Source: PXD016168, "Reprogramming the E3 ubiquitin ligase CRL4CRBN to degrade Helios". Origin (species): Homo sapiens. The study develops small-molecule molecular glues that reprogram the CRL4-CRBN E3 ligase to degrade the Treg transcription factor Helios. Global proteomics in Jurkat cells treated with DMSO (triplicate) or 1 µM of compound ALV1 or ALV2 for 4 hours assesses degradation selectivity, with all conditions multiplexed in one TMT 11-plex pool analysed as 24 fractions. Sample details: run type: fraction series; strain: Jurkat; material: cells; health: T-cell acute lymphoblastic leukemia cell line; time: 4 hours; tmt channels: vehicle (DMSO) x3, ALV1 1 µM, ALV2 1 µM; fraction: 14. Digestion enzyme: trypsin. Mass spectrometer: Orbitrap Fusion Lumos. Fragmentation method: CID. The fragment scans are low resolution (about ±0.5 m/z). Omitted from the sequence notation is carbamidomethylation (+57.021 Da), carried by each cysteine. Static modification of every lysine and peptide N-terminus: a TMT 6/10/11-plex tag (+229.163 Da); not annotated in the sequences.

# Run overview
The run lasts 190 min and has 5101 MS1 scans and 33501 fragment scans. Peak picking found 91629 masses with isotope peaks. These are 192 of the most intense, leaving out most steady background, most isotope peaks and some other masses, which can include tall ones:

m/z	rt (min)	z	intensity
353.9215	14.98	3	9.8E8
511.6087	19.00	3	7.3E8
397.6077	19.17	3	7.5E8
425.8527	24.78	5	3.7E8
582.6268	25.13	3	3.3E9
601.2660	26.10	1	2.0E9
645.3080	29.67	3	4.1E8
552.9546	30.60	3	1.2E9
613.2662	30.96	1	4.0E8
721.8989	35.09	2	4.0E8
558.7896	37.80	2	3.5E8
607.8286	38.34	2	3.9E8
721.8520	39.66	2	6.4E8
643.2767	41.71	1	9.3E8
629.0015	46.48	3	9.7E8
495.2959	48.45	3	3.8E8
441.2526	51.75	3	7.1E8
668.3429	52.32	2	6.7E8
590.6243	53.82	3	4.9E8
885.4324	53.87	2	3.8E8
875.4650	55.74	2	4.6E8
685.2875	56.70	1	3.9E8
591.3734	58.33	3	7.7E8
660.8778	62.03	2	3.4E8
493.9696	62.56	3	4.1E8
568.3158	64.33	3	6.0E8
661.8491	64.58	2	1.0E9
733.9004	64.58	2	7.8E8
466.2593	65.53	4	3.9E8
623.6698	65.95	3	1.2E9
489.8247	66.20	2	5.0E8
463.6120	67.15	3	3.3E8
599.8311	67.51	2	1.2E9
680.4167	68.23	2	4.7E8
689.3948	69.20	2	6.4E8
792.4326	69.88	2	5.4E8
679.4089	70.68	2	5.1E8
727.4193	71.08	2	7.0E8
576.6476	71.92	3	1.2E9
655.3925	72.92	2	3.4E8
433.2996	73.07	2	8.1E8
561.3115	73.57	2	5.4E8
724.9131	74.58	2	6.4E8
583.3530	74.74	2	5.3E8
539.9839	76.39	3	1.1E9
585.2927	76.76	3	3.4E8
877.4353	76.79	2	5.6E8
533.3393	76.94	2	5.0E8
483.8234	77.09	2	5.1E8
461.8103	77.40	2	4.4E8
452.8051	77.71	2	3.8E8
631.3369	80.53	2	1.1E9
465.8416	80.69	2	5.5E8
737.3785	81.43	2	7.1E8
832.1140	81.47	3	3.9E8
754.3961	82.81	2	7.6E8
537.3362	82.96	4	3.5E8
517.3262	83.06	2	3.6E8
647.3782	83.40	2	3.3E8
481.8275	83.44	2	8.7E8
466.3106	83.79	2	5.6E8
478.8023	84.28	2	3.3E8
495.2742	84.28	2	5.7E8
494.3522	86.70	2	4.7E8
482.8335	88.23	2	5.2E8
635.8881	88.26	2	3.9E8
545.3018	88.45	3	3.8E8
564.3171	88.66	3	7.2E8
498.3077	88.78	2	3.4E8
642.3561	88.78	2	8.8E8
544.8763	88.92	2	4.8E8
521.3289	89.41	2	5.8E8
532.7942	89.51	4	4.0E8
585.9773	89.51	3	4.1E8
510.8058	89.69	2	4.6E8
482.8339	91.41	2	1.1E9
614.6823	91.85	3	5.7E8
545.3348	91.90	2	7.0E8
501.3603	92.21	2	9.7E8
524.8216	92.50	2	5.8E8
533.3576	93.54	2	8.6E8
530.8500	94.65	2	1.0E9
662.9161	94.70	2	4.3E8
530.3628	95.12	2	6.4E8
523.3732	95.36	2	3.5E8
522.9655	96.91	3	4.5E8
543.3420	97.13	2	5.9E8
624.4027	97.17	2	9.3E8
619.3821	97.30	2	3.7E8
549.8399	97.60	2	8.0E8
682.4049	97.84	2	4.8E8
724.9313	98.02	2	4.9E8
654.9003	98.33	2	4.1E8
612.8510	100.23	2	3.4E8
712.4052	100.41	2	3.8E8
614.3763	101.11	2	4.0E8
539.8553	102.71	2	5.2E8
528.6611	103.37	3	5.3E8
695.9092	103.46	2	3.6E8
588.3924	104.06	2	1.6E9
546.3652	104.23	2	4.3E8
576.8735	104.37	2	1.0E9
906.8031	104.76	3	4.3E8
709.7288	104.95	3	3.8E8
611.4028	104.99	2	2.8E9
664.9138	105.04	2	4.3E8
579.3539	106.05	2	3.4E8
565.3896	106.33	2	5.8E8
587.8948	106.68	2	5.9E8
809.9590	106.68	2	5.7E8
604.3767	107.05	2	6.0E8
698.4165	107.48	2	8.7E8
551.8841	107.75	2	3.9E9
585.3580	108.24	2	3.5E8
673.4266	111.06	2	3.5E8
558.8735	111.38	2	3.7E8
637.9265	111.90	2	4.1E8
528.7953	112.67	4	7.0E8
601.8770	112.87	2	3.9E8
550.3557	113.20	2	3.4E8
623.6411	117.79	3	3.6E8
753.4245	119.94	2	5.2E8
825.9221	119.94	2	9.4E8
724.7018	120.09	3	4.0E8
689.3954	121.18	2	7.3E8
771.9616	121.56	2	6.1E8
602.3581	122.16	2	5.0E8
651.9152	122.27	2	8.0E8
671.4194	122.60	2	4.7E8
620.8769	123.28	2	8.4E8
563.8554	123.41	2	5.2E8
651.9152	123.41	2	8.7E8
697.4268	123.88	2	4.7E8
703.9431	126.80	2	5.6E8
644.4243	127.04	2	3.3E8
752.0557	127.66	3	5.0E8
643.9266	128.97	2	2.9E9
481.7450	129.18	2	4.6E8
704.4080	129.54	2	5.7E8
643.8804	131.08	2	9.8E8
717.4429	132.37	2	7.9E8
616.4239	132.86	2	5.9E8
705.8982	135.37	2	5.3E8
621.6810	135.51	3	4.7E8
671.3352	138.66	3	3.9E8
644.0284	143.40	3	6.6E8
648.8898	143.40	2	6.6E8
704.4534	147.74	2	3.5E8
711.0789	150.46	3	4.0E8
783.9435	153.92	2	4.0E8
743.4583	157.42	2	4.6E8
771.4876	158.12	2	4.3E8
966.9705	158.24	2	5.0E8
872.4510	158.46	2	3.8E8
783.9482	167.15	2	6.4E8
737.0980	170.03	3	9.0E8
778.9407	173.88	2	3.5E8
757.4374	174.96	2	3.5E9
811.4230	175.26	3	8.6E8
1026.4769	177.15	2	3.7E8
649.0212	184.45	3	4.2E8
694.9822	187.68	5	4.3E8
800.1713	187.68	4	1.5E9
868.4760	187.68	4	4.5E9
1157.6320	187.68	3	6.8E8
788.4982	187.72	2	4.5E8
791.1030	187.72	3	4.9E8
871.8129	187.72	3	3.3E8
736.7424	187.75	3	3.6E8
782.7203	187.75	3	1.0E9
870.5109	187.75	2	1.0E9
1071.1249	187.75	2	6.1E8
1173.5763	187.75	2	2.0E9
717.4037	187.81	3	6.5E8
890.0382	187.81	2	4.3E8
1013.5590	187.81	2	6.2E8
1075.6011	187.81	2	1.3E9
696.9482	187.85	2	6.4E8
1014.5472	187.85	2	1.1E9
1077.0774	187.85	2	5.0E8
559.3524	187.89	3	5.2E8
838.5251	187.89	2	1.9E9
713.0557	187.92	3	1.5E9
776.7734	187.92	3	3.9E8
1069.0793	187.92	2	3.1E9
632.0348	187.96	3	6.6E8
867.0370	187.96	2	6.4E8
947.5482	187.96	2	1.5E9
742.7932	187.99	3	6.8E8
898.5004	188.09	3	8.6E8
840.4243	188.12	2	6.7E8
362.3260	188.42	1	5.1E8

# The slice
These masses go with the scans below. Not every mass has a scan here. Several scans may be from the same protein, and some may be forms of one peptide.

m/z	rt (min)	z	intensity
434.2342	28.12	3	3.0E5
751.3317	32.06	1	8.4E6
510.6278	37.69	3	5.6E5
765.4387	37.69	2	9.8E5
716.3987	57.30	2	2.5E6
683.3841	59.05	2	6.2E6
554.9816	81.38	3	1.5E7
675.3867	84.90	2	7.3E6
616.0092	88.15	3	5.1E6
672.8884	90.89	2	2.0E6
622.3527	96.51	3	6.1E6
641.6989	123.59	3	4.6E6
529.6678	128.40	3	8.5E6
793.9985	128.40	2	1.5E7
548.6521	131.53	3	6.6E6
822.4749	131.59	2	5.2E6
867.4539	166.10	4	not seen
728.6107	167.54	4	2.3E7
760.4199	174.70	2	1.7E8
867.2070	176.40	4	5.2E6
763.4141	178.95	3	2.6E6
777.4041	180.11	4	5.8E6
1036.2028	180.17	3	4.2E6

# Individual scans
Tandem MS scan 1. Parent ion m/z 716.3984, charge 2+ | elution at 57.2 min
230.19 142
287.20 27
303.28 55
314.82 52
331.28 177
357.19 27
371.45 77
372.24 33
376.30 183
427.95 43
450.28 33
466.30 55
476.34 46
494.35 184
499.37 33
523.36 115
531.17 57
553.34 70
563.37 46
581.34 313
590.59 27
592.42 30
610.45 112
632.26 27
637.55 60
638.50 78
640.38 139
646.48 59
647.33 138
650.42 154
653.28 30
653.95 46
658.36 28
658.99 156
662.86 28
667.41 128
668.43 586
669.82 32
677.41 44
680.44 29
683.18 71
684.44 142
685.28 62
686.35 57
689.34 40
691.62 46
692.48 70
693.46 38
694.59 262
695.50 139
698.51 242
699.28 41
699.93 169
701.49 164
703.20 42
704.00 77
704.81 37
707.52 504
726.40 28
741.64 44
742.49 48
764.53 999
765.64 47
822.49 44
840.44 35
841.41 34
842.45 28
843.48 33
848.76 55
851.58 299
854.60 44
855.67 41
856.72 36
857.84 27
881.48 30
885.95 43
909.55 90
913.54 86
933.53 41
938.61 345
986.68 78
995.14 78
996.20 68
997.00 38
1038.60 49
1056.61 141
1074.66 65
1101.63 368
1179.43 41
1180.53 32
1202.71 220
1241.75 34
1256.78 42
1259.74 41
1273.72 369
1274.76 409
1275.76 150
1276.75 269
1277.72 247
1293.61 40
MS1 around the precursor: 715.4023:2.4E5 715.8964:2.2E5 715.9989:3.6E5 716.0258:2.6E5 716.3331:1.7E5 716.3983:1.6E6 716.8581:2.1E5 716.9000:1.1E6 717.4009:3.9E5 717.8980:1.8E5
Proposed sequence: TYSSPGSFK
Posterior probability: 0.99
Assignments:
303.28	a1
331.28	b1
376.30	y1
466.30	a2
476.34	b2-H2O
494.35	b2
523.36	y2
553.34	a3
563.37	b3-H2O
581.34	b3
592.42	y3-H2O
610.45	y3
640.38	a4
650.42	b4-H2O or y4-NH3
667.41	y4
668.43	b4
707.52	prec-H2O 2+
764.53	y5
765.64	y5 isotope
822.49	b6
851.58	y6
881.48	a7
909.55	b7
938.61	y7
1038.60	b8-H2O
1056.61	b8
1101.63	y8

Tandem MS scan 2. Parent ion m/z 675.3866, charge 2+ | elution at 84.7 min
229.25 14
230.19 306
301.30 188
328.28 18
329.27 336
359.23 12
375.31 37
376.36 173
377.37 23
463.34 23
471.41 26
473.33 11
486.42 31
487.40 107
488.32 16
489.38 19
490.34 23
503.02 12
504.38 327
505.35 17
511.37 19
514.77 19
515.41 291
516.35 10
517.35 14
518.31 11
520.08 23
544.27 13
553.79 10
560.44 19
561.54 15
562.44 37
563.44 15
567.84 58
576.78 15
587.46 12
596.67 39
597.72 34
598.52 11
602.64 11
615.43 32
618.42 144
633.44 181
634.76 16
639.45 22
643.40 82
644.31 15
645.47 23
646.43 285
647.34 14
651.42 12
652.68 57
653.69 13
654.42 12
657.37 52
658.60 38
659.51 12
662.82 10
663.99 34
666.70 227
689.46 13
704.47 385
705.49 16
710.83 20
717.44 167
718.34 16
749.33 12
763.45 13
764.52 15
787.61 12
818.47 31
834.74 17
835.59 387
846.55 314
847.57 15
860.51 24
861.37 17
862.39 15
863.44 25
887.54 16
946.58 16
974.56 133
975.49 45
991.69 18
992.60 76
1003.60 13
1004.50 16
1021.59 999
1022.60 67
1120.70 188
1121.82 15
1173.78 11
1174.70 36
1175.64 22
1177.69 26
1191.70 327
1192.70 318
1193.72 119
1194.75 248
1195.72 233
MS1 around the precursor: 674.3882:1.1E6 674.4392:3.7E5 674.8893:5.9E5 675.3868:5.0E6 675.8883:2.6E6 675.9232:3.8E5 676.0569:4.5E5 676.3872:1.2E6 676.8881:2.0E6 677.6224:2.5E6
Proposed sequence: VWMAEQK
Posterior probability: 0.99
Assignments:
301.30	a1
329.27	b1
376.36	y1
377.37	y1 isotope
486.42	y2-H2O
487.40	a2 or y2-NH3
504.38	y2
505.35	y2 isotope
515.41	b2
516.35	b2 isotope
615.43	y3-H2O
618.42	a3
633.44	y3
646.43	b3
647.34	b3 isotope
666.70	prec-H2O 2+
704.47	y4
705.49	y4 isotope
717.44	b4
718.34	b4 isotope
835.59	y5
846.55	b5
847.57	b5 isotope
974.56	b6
975.49	b6 isotope
1021.59	y6
1022.60	y6 isotope

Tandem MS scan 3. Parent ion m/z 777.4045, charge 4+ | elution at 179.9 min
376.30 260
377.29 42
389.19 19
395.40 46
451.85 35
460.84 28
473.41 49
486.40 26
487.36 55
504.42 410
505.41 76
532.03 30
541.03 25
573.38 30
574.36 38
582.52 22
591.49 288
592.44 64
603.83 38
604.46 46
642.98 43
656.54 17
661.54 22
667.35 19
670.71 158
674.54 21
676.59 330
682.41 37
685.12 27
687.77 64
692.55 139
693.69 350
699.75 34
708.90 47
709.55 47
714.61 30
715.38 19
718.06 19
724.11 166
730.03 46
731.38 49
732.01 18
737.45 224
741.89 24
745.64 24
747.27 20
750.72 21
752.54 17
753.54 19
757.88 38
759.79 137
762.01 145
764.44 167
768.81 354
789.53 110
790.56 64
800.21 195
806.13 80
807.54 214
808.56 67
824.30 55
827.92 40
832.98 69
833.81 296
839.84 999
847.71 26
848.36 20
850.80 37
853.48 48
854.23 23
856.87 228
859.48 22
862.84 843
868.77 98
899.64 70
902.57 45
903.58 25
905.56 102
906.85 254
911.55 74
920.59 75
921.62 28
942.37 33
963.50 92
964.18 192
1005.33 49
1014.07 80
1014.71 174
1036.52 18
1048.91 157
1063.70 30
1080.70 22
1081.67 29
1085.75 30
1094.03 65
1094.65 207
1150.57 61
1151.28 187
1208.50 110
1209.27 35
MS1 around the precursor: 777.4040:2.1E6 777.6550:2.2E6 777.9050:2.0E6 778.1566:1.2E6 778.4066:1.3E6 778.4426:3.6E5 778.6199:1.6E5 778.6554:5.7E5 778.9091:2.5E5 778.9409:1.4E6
Proposed sequence: SAPSPASEIHPLTFFNTCLDTSQK
Posterior probability: 0.99
Assignments:
376.30	y1
377.29	y1 isotope
486.40	y2-H2O
487.36	y2-NH3
504.42	y2
505.41	y2 isotope
591.49	y3
592.44	y3 isotope
692.55	y4
759.79	b13 2+
789.53	y5-H2O
807.54	y5
808.56	y5 isotope
832.98	b14 2+
906.85	b15 2+
920.59	y6
921.62	y6 isotope
963.50	b16 2+
1014.07	b17 2+
1080.70	y7
1208.50	b20 2+

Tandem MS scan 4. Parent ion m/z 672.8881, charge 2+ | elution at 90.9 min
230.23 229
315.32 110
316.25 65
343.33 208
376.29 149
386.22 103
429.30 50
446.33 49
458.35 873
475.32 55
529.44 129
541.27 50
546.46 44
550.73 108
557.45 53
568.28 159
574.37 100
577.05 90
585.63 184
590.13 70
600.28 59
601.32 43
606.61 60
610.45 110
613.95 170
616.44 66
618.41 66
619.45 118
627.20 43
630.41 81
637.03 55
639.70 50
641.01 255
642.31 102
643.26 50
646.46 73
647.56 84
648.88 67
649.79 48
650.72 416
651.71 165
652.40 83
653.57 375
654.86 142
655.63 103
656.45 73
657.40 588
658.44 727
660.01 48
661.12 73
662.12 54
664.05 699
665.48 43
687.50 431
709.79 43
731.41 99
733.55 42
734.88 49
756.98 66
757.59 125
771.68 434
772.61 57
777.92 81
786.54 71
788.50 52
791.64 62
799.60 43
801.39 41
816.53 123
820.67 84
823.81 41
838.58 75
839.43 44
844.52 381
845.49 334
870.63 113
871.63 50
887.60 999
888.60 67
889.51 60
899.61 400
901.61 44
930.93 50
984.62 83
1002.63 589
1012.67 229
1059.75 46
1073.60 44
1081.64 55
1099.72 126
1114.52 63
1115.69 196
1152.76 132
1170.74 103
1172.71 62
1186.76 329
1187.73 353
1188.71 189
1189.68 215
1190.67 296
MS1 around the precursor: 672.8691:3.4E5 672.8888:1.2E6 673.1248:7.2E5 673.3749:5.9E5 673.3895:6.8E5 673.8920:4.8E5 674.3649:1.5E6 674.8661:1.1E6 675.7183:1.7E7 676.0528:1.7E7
Proposed sequence: LDAELQLSAR
Posterior probability: 0.99
Assignments:
315.32	a1
343.33	b1
429.30	y4-NH3
446.33	y4
458.35	b2
529.44	b3
557.45	y5-NH3
574.37	y5
630.41	a4
658.44	b4
664.05	prec-H2O 2+
687.50	y6
799.60	y7-NH3
816.53	y7
887.60	y8
888.60	y8 isotope
899.61	b6
984.62	y9-H2O
1002.63	y9
1012.67	b7
1081.64	b8-H2O
1099.72	b8
1152.76	b9-H2O
1170.74	b9

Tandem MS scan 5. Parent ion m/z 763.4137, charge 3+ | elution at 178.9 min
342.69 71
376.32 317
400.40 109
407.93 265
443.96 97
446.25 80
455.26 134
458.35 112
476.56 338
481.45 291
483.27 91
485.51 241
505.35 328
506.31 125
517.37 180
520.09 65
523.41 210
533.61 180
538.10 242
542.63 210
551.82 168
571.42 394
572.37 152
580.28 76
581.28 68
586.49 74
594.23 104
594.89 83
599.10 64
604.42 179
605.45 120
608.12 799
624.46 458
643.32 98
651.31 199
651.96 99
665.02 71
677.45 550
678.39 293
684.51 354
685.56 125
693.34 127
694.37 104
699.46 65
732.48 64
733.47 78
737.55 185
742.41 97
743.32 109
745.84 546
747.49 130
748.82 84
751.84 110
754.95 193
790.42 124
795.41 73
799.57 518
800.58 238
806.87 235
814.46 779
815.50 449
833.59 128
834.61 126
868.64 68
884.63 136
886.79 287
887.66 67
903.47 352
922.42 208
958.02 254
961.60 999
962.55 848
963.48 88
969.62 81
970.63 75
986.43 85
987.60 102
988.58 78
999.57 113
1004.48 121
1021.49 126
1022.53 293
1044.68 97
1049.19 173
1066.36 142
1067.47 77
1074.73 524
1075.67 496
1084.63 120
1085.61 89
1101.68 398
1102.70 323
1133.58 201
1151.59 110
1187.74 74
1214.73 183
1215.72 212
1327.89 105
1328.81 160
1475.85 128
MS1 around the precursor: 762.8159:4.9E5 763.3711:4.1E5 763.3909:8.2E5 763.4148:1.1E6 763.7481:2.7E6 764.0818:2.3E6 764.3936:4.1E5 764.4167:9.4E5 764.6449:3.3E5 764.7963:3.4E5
Proposed sequence: EVIIDSTNIIFHCAATVR
Posterior probability: 0.99
Assignments:
407.93	y7 2+
446.25	y4
458.35	b2
481.45	y8 2+
517.37	y5
538.10	y9 2+
571.42	b3
572.37	b3 isotope
599.10	b9-H2O 2+
608.12	b9 2+
677.45	y6
678.39	y6 isotope
684.51	b4
685.56	b4 isotope
745.84	y13 2+
799.57	b5
800.58	b5 isotope
806.87	b12 2+
814.46	y7
815.50	y7 isotope
868.64	b6-H2O
886.79	b13 2+
961.60	y8
969.62	b7-H2O
987.60	b7
988.58	b7 isotope
1074.73	y9
1084.63	b8-NH3
1085.61	b8-NH3 isotope
1101.68	b8
1102.70	b8 isotope
1187.74	y10
1214.73	b9
1327.89	b10

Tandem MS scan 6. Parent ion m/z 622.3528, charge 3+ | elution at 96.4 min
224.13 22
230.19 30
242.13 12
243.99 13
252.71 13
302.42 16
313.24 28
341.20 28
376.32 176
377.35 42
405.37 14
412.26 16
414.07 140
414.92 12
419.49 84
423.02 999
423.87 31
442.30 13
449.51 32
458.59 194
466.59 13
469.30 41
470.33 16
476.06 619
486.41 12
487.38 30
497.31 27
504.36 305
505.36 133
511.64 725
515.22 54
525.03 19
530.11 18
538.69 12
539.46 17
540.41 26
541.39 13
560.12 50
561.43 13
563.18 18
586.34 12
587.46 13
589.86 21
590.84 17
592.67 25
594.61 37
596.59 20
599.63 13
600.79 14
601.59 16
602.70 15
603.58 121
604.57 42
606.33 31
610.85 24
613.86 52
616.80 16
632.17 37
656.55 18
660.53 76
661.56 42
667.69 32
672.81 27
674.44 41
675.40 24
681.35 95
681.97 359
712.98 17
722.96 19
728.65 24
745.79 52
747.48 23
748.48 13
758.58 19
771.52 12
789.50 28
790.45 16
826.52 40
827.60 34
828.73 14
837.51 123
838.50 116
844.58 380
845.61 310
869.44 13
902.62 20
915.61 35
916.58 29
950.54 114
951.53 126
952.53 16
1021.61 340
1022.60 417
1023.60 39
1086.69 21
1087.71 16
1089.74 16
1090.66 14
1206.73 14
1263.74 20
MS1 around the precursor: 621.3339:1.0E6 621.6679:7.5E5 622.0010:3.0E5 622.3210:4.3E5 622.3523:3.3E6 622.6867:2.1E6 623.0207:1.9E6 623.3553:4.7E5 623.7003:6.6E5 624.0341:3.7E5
Proposed sequence: SDEIYIAPSGVQK
Posterior probability: 0.99
Assignments:
376.32	y1
377.35	y1 isotope
414.07	y6-H2O 2+
419.49	b5 2+
423.02	y6 2+
458.59	y7 2+
476.06	b6 2+
487.38	y2-NH3
504.36	y2
505.36	y2 isotope
511.64	b7 2+
596.59	y9 2+
603.58	b9 2+ or y3
660.53	y4
661.56	y4 isotope
674.44	b4
681.35	b11 2+
747.48	y5
748.48	y5 isotope
826.52	y6-H2O
837.51	b5
844.58	y6
915.61	y7
950.54	b6
1021.61	b7

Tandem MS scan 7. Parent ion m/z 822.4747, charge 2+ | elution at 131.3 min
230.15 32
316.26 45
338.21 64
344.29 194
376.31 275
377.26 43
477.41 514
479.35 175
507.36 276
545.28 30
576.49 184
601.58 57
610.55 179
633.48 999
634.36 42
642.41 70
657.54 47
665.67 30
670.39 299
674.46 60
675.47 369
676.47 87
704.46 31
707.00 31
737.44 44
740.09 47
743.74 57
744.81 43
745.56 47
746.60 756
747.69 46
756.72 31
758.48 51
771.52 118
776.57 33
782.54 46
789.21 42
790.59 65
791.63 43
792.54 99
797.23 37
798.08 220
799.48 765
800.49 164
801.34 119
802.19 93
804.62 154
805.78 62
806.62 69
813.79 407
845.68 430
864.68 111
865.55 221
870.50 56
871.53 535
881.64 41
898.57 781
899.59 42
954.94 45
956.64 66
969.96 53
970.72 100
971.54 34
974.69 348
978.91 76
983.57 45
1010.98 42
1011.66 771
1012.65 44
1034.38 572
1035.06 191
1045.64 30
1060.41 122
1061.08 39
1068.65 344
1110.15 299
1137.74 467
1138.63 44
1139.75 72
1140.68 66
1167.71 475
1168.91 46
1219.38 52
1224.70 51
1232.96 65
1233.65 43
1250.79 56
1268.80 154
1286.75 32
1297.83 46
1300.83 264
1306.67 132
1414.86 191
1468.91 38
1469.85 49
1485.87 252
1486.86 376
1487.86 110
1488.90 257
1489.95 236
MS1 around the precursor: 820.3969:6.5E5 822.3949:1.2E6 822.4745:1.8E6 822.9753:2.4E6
Proposed sequence: NYYEVLGVTK
Posterior probability: 0.99
Assignments:
316.26	a1
344.29	b1
376.31	y1
377.26	y1 isotope
477.41	y2
479.35	a2
507.36	b2
576.49	y3
633.48	y4
634.36	y4 isotope
642.41	a3
670.39	b3
746.60	y5
747.69	y5 isotope
771.52	a4
782.54	b4-NH3
799.48	b4
800.49	b4 isotope
813.79	prec-H2O 2+
845.68	y6
870.50	a5
898.57	b5
899.59	b5 isotope
956.64	y7-H2O
974.69	y7
1011.66	b6
1012.65	b6 isotope
1068.65	b7
1137.74	y8
1138.63	y8 isotope
1139.75	a8
1167.71	b8
1168.91	b8 isotope
1250.79	b9-H2O
1268.80	b9
1300.83	y9

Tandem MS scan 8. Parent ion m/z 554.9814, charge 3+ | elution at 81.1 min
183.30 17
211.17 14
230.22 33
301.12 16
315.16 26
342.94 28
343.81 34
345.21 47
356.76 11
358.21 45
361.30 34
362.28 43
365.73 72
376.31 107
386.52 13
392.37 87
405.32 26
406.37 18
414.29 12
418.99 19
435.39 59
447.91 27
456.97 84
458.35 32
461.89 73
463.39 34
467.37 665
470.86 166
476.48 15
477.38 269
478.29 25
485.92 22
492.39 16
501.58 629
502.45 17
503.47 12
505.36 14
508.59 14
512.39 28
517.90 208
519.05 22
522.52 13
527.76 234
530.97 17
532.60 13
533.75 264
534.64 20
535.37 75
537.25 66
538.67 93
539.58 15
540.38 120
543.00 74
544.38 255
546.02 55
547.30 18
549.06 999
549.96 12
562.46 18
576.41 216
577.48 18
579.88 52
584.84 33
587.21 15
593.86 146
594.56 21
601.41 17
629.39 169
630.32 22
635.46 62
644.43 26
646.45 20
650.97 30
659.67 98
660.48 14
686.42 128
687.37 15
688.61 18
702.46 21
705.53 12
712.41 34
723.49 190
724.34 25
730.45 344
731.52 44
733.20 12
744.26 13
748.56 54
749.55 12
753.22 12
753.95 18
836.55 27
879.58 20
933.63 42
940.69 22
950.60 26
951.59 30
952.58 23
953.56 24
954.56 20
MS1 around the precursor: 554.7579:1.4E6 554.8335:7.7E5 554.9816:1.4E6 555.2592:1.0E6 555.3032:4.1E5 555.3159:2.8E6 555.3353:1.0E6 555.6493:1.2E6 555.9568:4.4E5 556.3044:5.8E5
Proposed sequence: DFHTPIM(ox)VTK
Posterior probability: 0.99
Assignments:
345.21	b1
376.31	y1
467.37	y6 2+
470.86	b6 2+
477.38	y2
478.29	y2 isotope
517.90	y7 2+
544.38	b7 2+
549.06	prec-H2O 3+
576.41	y3
577.48	y3 isotope
593.86	b8 2+
629.39	b3
630.32	b3 isotope
644.43	b9 2+
712.41	b4-H2O
723.49	y4
724.34	y4 isotope
730.45	b4
731.52	b4 isotope
836.55	y5
933.63	y6
940.69	b6

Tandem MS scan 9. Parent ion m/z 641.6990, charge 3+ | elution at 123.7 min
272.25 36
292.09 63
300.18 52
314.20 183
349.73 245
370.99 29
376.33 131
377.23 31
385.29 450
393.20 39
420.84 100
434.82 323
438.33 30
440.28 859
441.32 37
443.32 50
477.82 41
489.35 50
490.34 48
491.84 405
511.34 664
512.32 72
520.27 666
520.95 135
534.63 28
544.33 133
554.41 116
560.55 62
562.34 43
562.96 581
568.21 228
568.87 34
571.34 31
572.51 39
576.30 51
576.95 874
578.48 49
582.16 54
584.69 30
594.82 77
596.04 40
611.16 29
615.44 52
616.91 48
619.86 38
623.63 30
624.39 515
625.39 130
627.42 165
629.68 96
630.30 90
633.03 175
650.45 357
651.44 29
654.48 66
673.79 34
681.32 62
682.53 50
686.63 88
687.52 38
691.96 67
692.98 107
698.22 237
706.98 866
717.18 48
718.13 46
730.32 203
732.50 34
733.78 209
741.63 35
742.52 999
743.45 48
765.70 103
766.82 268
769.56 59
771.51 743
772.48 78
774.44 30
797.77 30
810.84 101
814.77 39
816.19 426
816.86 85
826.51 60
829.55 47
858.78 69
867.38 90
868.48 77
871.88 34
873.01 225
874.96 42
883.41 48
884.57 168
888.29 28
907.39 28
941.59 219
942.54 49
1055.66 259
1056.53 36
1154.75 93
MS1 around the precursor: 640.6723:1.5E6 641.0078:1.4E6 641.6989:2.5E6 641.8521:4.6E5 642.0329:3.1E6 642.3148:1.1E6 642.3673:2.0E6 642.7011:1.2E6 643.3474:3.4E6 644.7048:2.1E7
Proposed sequence: YPHAAVNGLFLAPAPR
Posterior probability: 0.99
Assignments:
272.25	y2
314.20	b3 2+
349.73	b4 2+
385.29	b5 2+
393.20	b1
434.82	b6 2+
440.28	y4
441.32	y4 isotope
491.84	b7 2+
511.34	y5
512.32	y5 isotope
520.27	b8 2+
576.95	b9 2+
624.39	y6
625.39	y6 isotope
627.42	b3
650.45	b10 2+
706.98	b11 2+
742.52	b12 2+
769.56	b5
771.51	y7
772.48	y7 isotope
826.51	b14 2+
884.57	y8
941.59	y9
942.54	y9 isotope
1055.66	y10
1056.53	y10 isotope
1154.75	y11

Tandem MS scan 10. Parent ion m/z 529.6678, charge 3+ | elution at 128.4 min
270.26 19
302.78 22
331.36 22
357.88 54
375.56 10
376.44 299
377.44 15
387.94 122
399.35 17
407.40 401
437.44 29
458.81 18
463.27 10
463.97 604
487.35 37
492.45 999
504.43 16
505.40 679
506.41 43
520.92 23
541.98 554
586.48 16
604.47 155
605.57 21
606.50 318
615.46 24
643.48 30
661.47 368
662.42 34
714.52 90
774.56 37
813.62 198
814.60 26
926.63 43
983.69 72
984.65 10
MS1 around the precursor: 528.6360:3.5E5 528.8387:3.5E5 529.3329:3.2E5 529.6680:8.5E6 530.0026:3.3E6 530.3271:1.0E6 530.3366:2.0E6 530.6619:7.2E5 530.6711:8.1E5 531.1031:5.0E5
Proposed sequence: GTNIVVLGVEK
Posterior probability: 0.99
Assignments:
302.78	y3 2+
331.36	y4 2+
357.88	b5 2+
376.44	y1
377.44	y1 isotope
387.94	y5 2+
407.40	b6 2+
437.44	y6 2+
463.97	b7 2+
492.45	b8 2+
505.40	y2
506.41	y2 isotope
541.98	b9 2+
604.47	y3
605.57	y3 isotope
606.50	b10 2+
615.46	b4
643.48	y4-H2O
661.47	y4
662.42	y4 isotope
714.52	b5
774.56	y5
813.62	b6
814.60	b6 isotope
926.63	b7
983.69	b8
984.65	b8 isotope

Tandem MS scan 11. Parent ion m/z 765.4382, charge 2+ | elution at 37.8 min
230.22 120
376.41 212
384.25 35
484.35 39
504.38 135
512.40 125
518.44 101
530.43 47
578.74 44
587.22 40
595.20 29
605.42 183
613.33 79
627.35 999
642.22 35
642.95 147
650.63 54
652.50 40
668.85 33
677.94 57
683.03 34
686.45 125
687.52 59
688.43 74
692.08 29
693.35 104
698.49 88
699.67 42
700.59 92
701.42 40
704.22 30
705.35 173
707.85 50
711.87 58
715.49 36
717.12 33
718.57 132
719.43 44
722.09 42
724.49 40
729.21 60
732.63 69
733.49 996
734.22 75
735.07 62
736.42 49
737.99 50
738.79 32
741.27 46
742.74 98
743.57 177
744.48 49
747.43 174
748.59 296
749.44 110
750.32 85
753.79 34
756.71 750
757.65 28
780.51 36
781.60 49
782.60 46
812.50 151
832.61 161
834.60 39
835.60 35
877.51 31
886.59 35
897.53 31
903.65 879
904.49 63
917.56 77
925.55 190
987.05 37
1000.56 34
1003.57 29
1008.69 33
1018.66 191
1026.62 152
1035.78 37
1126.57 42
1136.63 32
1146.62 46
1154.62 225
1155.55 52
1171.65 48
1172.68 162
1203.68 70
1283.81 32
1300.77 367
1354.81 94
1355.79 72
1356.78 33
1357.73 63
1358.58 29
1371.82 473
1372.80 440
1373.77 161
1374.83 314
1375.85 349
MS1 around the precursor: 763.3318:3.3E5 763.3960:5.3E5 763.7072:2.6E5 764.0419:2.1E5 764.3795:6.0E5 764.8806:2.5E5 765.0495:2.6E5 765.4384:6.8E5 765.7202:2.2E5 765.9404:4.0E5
Proposed sequence: PGQDANLTQK
Posterior probability: 0.99
Assignments:
376.41	y1
384.25	b2
484.35	a3
504.38	y2
512.40	b3
605.42	y3
627.35	b4
698.49	b5
699.67	b5 isotope
700.59	y4-H2O
718.57	y4
719.43	y4 isotope
756.71	prec-H2O 2+
812.50	b6
832.61	y5
886.59	y6-NH3
897.53	a7
903.65	y6
904.49	y6 isotope
925.55	b7
1000.56	y7-H2O
1008.69	b8-H2O
1018.66	y7
1026.62	b8
1136.63	b9-H2O
1146.62	y8
1154.62	b9
1155.55	b9 isotope
1203.68	y9

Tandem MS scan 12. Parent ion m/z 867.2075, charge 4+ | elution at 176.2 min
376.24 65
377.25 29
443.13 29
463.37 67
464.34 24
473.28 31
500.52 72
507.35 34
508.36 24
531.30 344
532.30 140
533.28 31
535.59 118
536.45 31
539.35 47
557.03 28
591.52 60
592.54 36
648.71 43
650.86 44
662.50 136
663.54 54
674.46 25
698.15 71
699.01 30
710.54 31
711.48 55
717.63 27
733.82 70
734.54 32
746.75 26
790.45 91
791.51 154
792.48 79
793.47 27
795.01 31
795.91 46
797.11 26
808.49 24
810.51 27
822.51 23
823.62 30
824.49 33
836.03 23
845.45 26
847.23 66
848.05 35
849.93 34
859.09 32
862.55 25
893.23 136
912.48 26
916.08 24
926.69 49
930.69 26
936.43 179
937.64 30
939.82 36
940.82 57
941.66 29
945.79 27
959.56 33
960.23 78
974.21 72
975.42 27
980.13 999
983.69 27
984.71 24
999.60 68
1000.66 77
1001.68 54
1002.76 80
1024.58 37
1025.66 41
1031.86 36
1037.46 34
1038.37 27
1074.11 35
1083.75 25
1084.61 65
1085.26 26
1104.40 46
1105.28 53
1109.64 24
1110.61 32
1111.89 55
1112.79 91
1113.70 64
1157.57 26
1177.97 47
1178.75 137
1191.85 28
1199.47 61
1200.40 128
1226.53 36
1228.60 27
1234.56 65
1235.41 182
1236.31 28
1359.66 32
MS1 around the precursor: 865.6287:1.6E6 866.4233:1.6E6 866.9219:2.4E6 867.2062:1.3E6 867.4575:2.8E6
Proposed sequence: DADLRPGDIIVAINGESAEGMLHAEAQSK
Posterior probability: 0.99
Assignments:
376.24	y1
463.37	y2
464.34	y2 isotope
531.30	b3
532.30	b3 isotope
535.59	b8 2+
591.52	y3
662.50	y4
663.54	y4 isotope
790.45	b13 2+
791.51	y5
792.48	y5 isotope
862.55	y6
999.60	y7
1112.79	y8
1113.70	y8 isotope

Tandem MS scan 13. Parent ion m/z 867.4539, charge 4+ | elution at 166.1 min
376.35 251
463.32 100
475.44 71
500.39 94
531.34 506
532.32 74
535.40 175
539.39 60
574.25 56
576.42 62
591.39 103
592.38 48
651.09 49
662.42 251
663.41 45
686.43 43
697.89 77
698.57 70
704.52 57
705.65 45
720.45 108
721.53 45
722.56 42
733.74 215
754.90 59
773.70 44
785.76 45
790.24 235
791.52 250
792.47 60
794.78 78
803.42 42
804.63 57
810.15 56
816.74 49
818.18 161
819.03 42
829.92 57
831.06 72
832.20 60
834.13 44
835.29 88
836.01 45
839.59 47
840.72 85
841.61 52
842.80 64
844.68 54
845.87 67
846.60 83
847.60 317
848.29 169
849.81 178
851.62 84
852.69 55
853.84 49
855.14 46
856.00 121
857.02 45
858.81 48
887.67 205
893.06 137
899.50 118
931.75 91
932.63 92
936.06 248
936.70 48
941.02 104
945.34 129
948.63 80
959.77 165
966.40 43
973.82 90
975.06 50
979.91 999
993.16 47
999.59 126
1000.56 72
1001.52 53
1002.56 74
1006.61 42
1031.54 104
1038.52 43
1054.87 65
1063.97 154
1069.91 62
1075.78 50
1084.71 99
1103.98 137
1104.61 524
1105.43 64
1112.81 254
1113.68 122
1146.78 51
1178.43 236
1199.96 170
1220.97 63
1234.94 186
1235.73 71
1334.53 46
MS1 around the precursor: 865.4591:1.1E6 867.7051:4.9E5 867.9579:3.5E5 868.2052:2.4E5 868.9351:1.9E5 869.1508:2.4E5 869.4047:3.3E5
Relative to scan 12, the neutral mass is about 0.99 Da heavier. Recurring here: scan 12's b8 2+, b13 2+, y1, y2, y3, y4, y5 and y7.
Proposed sequence: DADLRPGDIIVAIN(deam)GESAEGMLHAEAQSK
Posterior probability: 0.85
Assignments:
376.35	y1
463.32	y2
500.39	y7 2+
531.34	b3
532.32	b3 isotope
535.40	b8 2+
591.39	y3
592.38	y3 isotope
662.42	y4
663.41	y4 isotope
733.74	b12 2+
790.24	b13 2+
791.52	y5
792.47	y5 isotope
847.60	b14 2+
887.67	y15 2+
893.06	b24 3+
931.75	b16-H2O 2+
945.34	y16 2+
959.77	b26 3+
979.91	y26 3+
999.59	y7
1000.56	y7 isotope
1031.54	b28 3+
1112.81	b20 2+ or y8
1178.43	b21 2+
1199.96	y21 2+
1234.94	b22 2+

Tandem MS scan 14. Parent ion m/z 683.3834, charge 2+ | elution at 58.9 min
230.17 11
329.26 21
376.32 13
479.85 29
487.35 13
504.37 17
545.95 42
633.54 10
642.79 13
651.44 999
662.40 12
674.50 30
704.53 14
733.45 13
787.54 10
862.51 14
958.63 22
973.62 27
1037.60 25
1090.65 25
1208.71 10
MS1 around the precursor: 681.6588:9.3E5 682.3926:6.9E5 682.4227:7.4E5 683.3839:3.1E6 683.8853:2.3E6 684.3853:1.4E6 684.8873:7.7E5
Relative to scan 2, this peptide measures about 15.99 Da heavier. Recurring here: scan 2's b1, y1 and y2. Moved by the same mass: scan 2's b3 to 662.40, b4 to 733.45, b5 to 862.51, y6 to 1037.60.
Proposed sequence: VWM(ox)AEQK
Posterior probability: 0.90
Assignments:
329.26	b1
376.32	y1
504.37	y2
662.40	b3
674.50	prec-H2O 2+
733.45	b4
862.51	b5
973.62	b6-NH3
1037.60	y6

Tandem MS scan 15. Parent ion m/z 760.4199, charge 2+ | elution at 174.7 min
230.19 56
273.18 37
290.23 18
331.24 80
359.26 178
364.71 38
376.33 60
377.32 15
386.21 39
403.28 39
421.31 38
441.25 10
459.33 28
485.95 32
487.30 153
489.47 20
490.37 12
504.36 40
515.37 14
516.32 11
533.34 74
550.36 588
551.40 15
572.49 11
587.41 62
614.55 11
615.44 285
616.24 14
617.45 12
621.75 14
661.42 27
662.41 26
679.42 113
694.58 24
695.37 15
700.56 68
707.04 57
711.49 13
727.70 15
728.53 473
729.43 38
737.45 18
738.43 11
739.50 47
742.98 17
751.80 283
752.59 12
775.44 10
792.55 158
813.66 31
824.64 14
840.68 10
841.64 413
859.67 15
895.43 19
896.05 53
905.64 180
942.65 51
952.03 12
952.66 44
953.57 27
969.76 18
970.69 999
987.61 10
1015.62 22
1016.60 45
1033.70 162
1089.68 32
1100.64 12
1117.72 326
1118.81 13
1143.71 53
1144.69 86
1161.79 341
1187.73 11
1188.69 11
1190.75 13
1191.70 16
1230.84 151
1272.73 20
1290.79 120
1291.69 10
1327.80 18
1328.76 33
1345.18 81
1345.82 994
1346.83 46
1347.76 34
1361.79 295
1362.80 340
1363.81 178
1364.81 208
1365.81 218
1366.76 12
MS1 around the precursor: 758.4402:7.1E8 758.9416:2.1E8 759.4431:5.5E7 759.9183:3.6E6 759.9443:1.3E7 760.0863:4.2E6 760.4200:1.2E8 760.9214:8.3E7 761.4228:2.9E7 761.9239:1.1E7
Proposed sequence: EQQLLEFLDR
Posterior probability: 0.99
Assignments:
273.18	y2-NH3
331.24	a1 or y5-H2O 2+
359.26	b1
386.21	y3-NH3
403.28	y3
459.33	a2
487.30	b2
533.34	y4-NH3
550.36	y4
551.40	y4 isotope
587.41	a3
615.44	b3
616.24	b3 isotope
661.42	y5-H2O
679.42	y5
700.56	a4
728.53	b4
729.43	b4 isotope
751.80	prec-H2O 2+
792.55	y6
813.66	a5
841.64	b5
905.64	y7
942.65	a6
952.66	b6-H2O
970.69	b6
1015.62	y8-H2O
1016.60	y8-NH3
1033.70	y8
1089.68	a7
1117.72	b7
1118.81	b7 isotope
1143.71	y9-H2O
1144.69	y9-NH3
1161.79	y9
1230.84	b8
1328.76	b9-NH3
1345.82	b9
1346.83	b9 isotope

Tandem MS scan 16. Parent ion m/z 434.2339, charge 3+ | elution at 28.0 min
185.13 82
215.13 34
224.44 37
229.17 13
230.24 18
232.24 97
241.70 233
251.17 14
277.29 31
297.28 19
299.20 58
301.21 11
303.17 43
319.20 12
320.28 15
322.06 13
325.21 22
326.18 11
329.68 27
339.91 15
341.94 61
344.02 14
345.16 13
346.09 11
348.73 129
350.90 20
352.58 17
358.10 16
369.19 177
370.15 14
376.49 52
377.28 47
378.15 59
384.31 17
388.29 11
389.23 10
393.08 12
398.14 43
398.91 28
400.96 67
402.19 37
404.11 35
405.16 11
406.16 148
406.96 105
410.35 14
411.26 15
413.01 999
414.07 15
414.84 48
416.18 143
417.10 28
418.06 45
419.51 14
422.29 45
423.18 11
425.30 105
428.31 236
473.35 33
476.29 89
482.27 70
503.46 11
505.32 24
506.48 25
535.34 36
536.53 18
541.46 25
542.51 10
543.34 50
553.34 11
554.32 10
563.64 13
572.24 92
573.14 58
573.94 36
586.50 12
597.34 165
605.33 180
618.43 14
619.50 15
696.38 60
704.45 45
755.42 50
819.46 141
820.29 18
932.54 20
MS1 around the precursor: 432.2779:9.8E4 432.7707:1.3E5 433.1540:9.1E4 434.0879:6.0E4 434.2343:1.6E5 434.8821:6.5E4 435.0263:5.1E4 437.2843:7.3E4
Proposed sequence: M(ox)VEVDLHGR
Posterior probability: 0.99
Assignments:
185.13	y3 2+
215.13	y2-NH3
232.24	y2
241.70	y4 2+
299.20	y5 2+
348.73	y6 2+
369.19	y3
370.15	y3 isotope
413.01	y7 2+
428.31	prec-H2O 3+
476.29	b2
482.27	y4
535.34	b7 2+
597.34	y5
605.33	b3
696.38	y6
704.45	b4
819.46	b5
820.29	b5 isotope
932.54	b6

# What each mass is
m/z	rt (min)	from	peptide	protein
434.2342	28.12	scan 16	M(ox)VEVDLHGR	BRPF1
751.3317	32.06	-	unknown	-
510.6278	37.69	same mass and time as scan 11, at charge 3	PGQDANLTQK	TRAPPC11
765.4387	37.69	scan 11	PGQDANLTQK	TRAPPC11
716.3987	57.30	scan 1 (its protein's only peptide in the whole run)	TYSSPGSFK	ZCCHC7 (rests on one peptide)
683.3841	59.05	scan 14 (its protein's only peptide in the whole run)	VWM(ox)AEQK	CIR1 (rests on one peptide)
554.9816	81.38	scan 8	DFHTPIM(ox)VTK	PDLIM2
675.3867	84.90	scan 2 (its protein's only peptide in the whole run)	VWMAEQK	CIR1 (rests on one peptide)
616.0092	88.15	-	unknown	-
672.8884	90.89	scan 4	LDAELQLSAR	CCHCR1
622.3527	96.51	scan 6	SDEIYIAPSGVQK	a variant or close relative of APIP
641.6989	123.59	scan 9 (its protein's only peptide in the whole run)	YPHAAVNGLFLAPAPR	EMC9 (rests on one peptide)
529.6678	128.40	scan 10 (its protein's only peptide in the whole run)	GTNIVVLGVEK	PSMA8 (rests on one peptide)
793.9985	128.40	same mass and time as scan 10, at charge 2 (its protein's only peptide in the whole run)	GTNIVVLGVEK	PSMA8 (rests on one peptide)
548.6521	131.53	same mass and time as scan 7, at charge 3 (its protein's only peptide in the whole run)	NYYEVLGVTK	DNAJB14 (rests on one peptide)
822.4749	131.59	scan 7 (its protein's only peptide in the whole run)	NYYEVLGVTK	DNAJB14 (rests on one peptide)
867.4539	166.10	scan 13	DADLRPGDIIVAIN(deam)GESAEGMLHAEAQSK	PDLIM2
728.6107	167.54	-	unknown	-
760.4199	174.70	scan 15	EQQLLEFLDR	TTC5
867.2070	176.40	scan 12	DADLRPGDIIVAINGESAEGMLHAEAQSK	PDLIM2
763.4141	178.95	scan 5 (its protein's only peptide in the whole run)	EVIIDSTNIIFHCAATVR	FAR1 (rests on one peptide)
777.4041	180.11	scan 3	SAPSPASEIHPLTFFNTCLDTSQK	IGHMBP2
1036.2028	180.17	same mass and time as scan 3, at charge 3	SAPSPASEIHPLTFFNTCLDTSQK	IGHMBP2

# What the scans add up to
- Scans 8, 12 and 13: 2 peptides of PDZ and LIM domain protein 2 (PDLIM2, Q96JY6). These scans cover residues 22-31 and 40-68 of its 352 residues.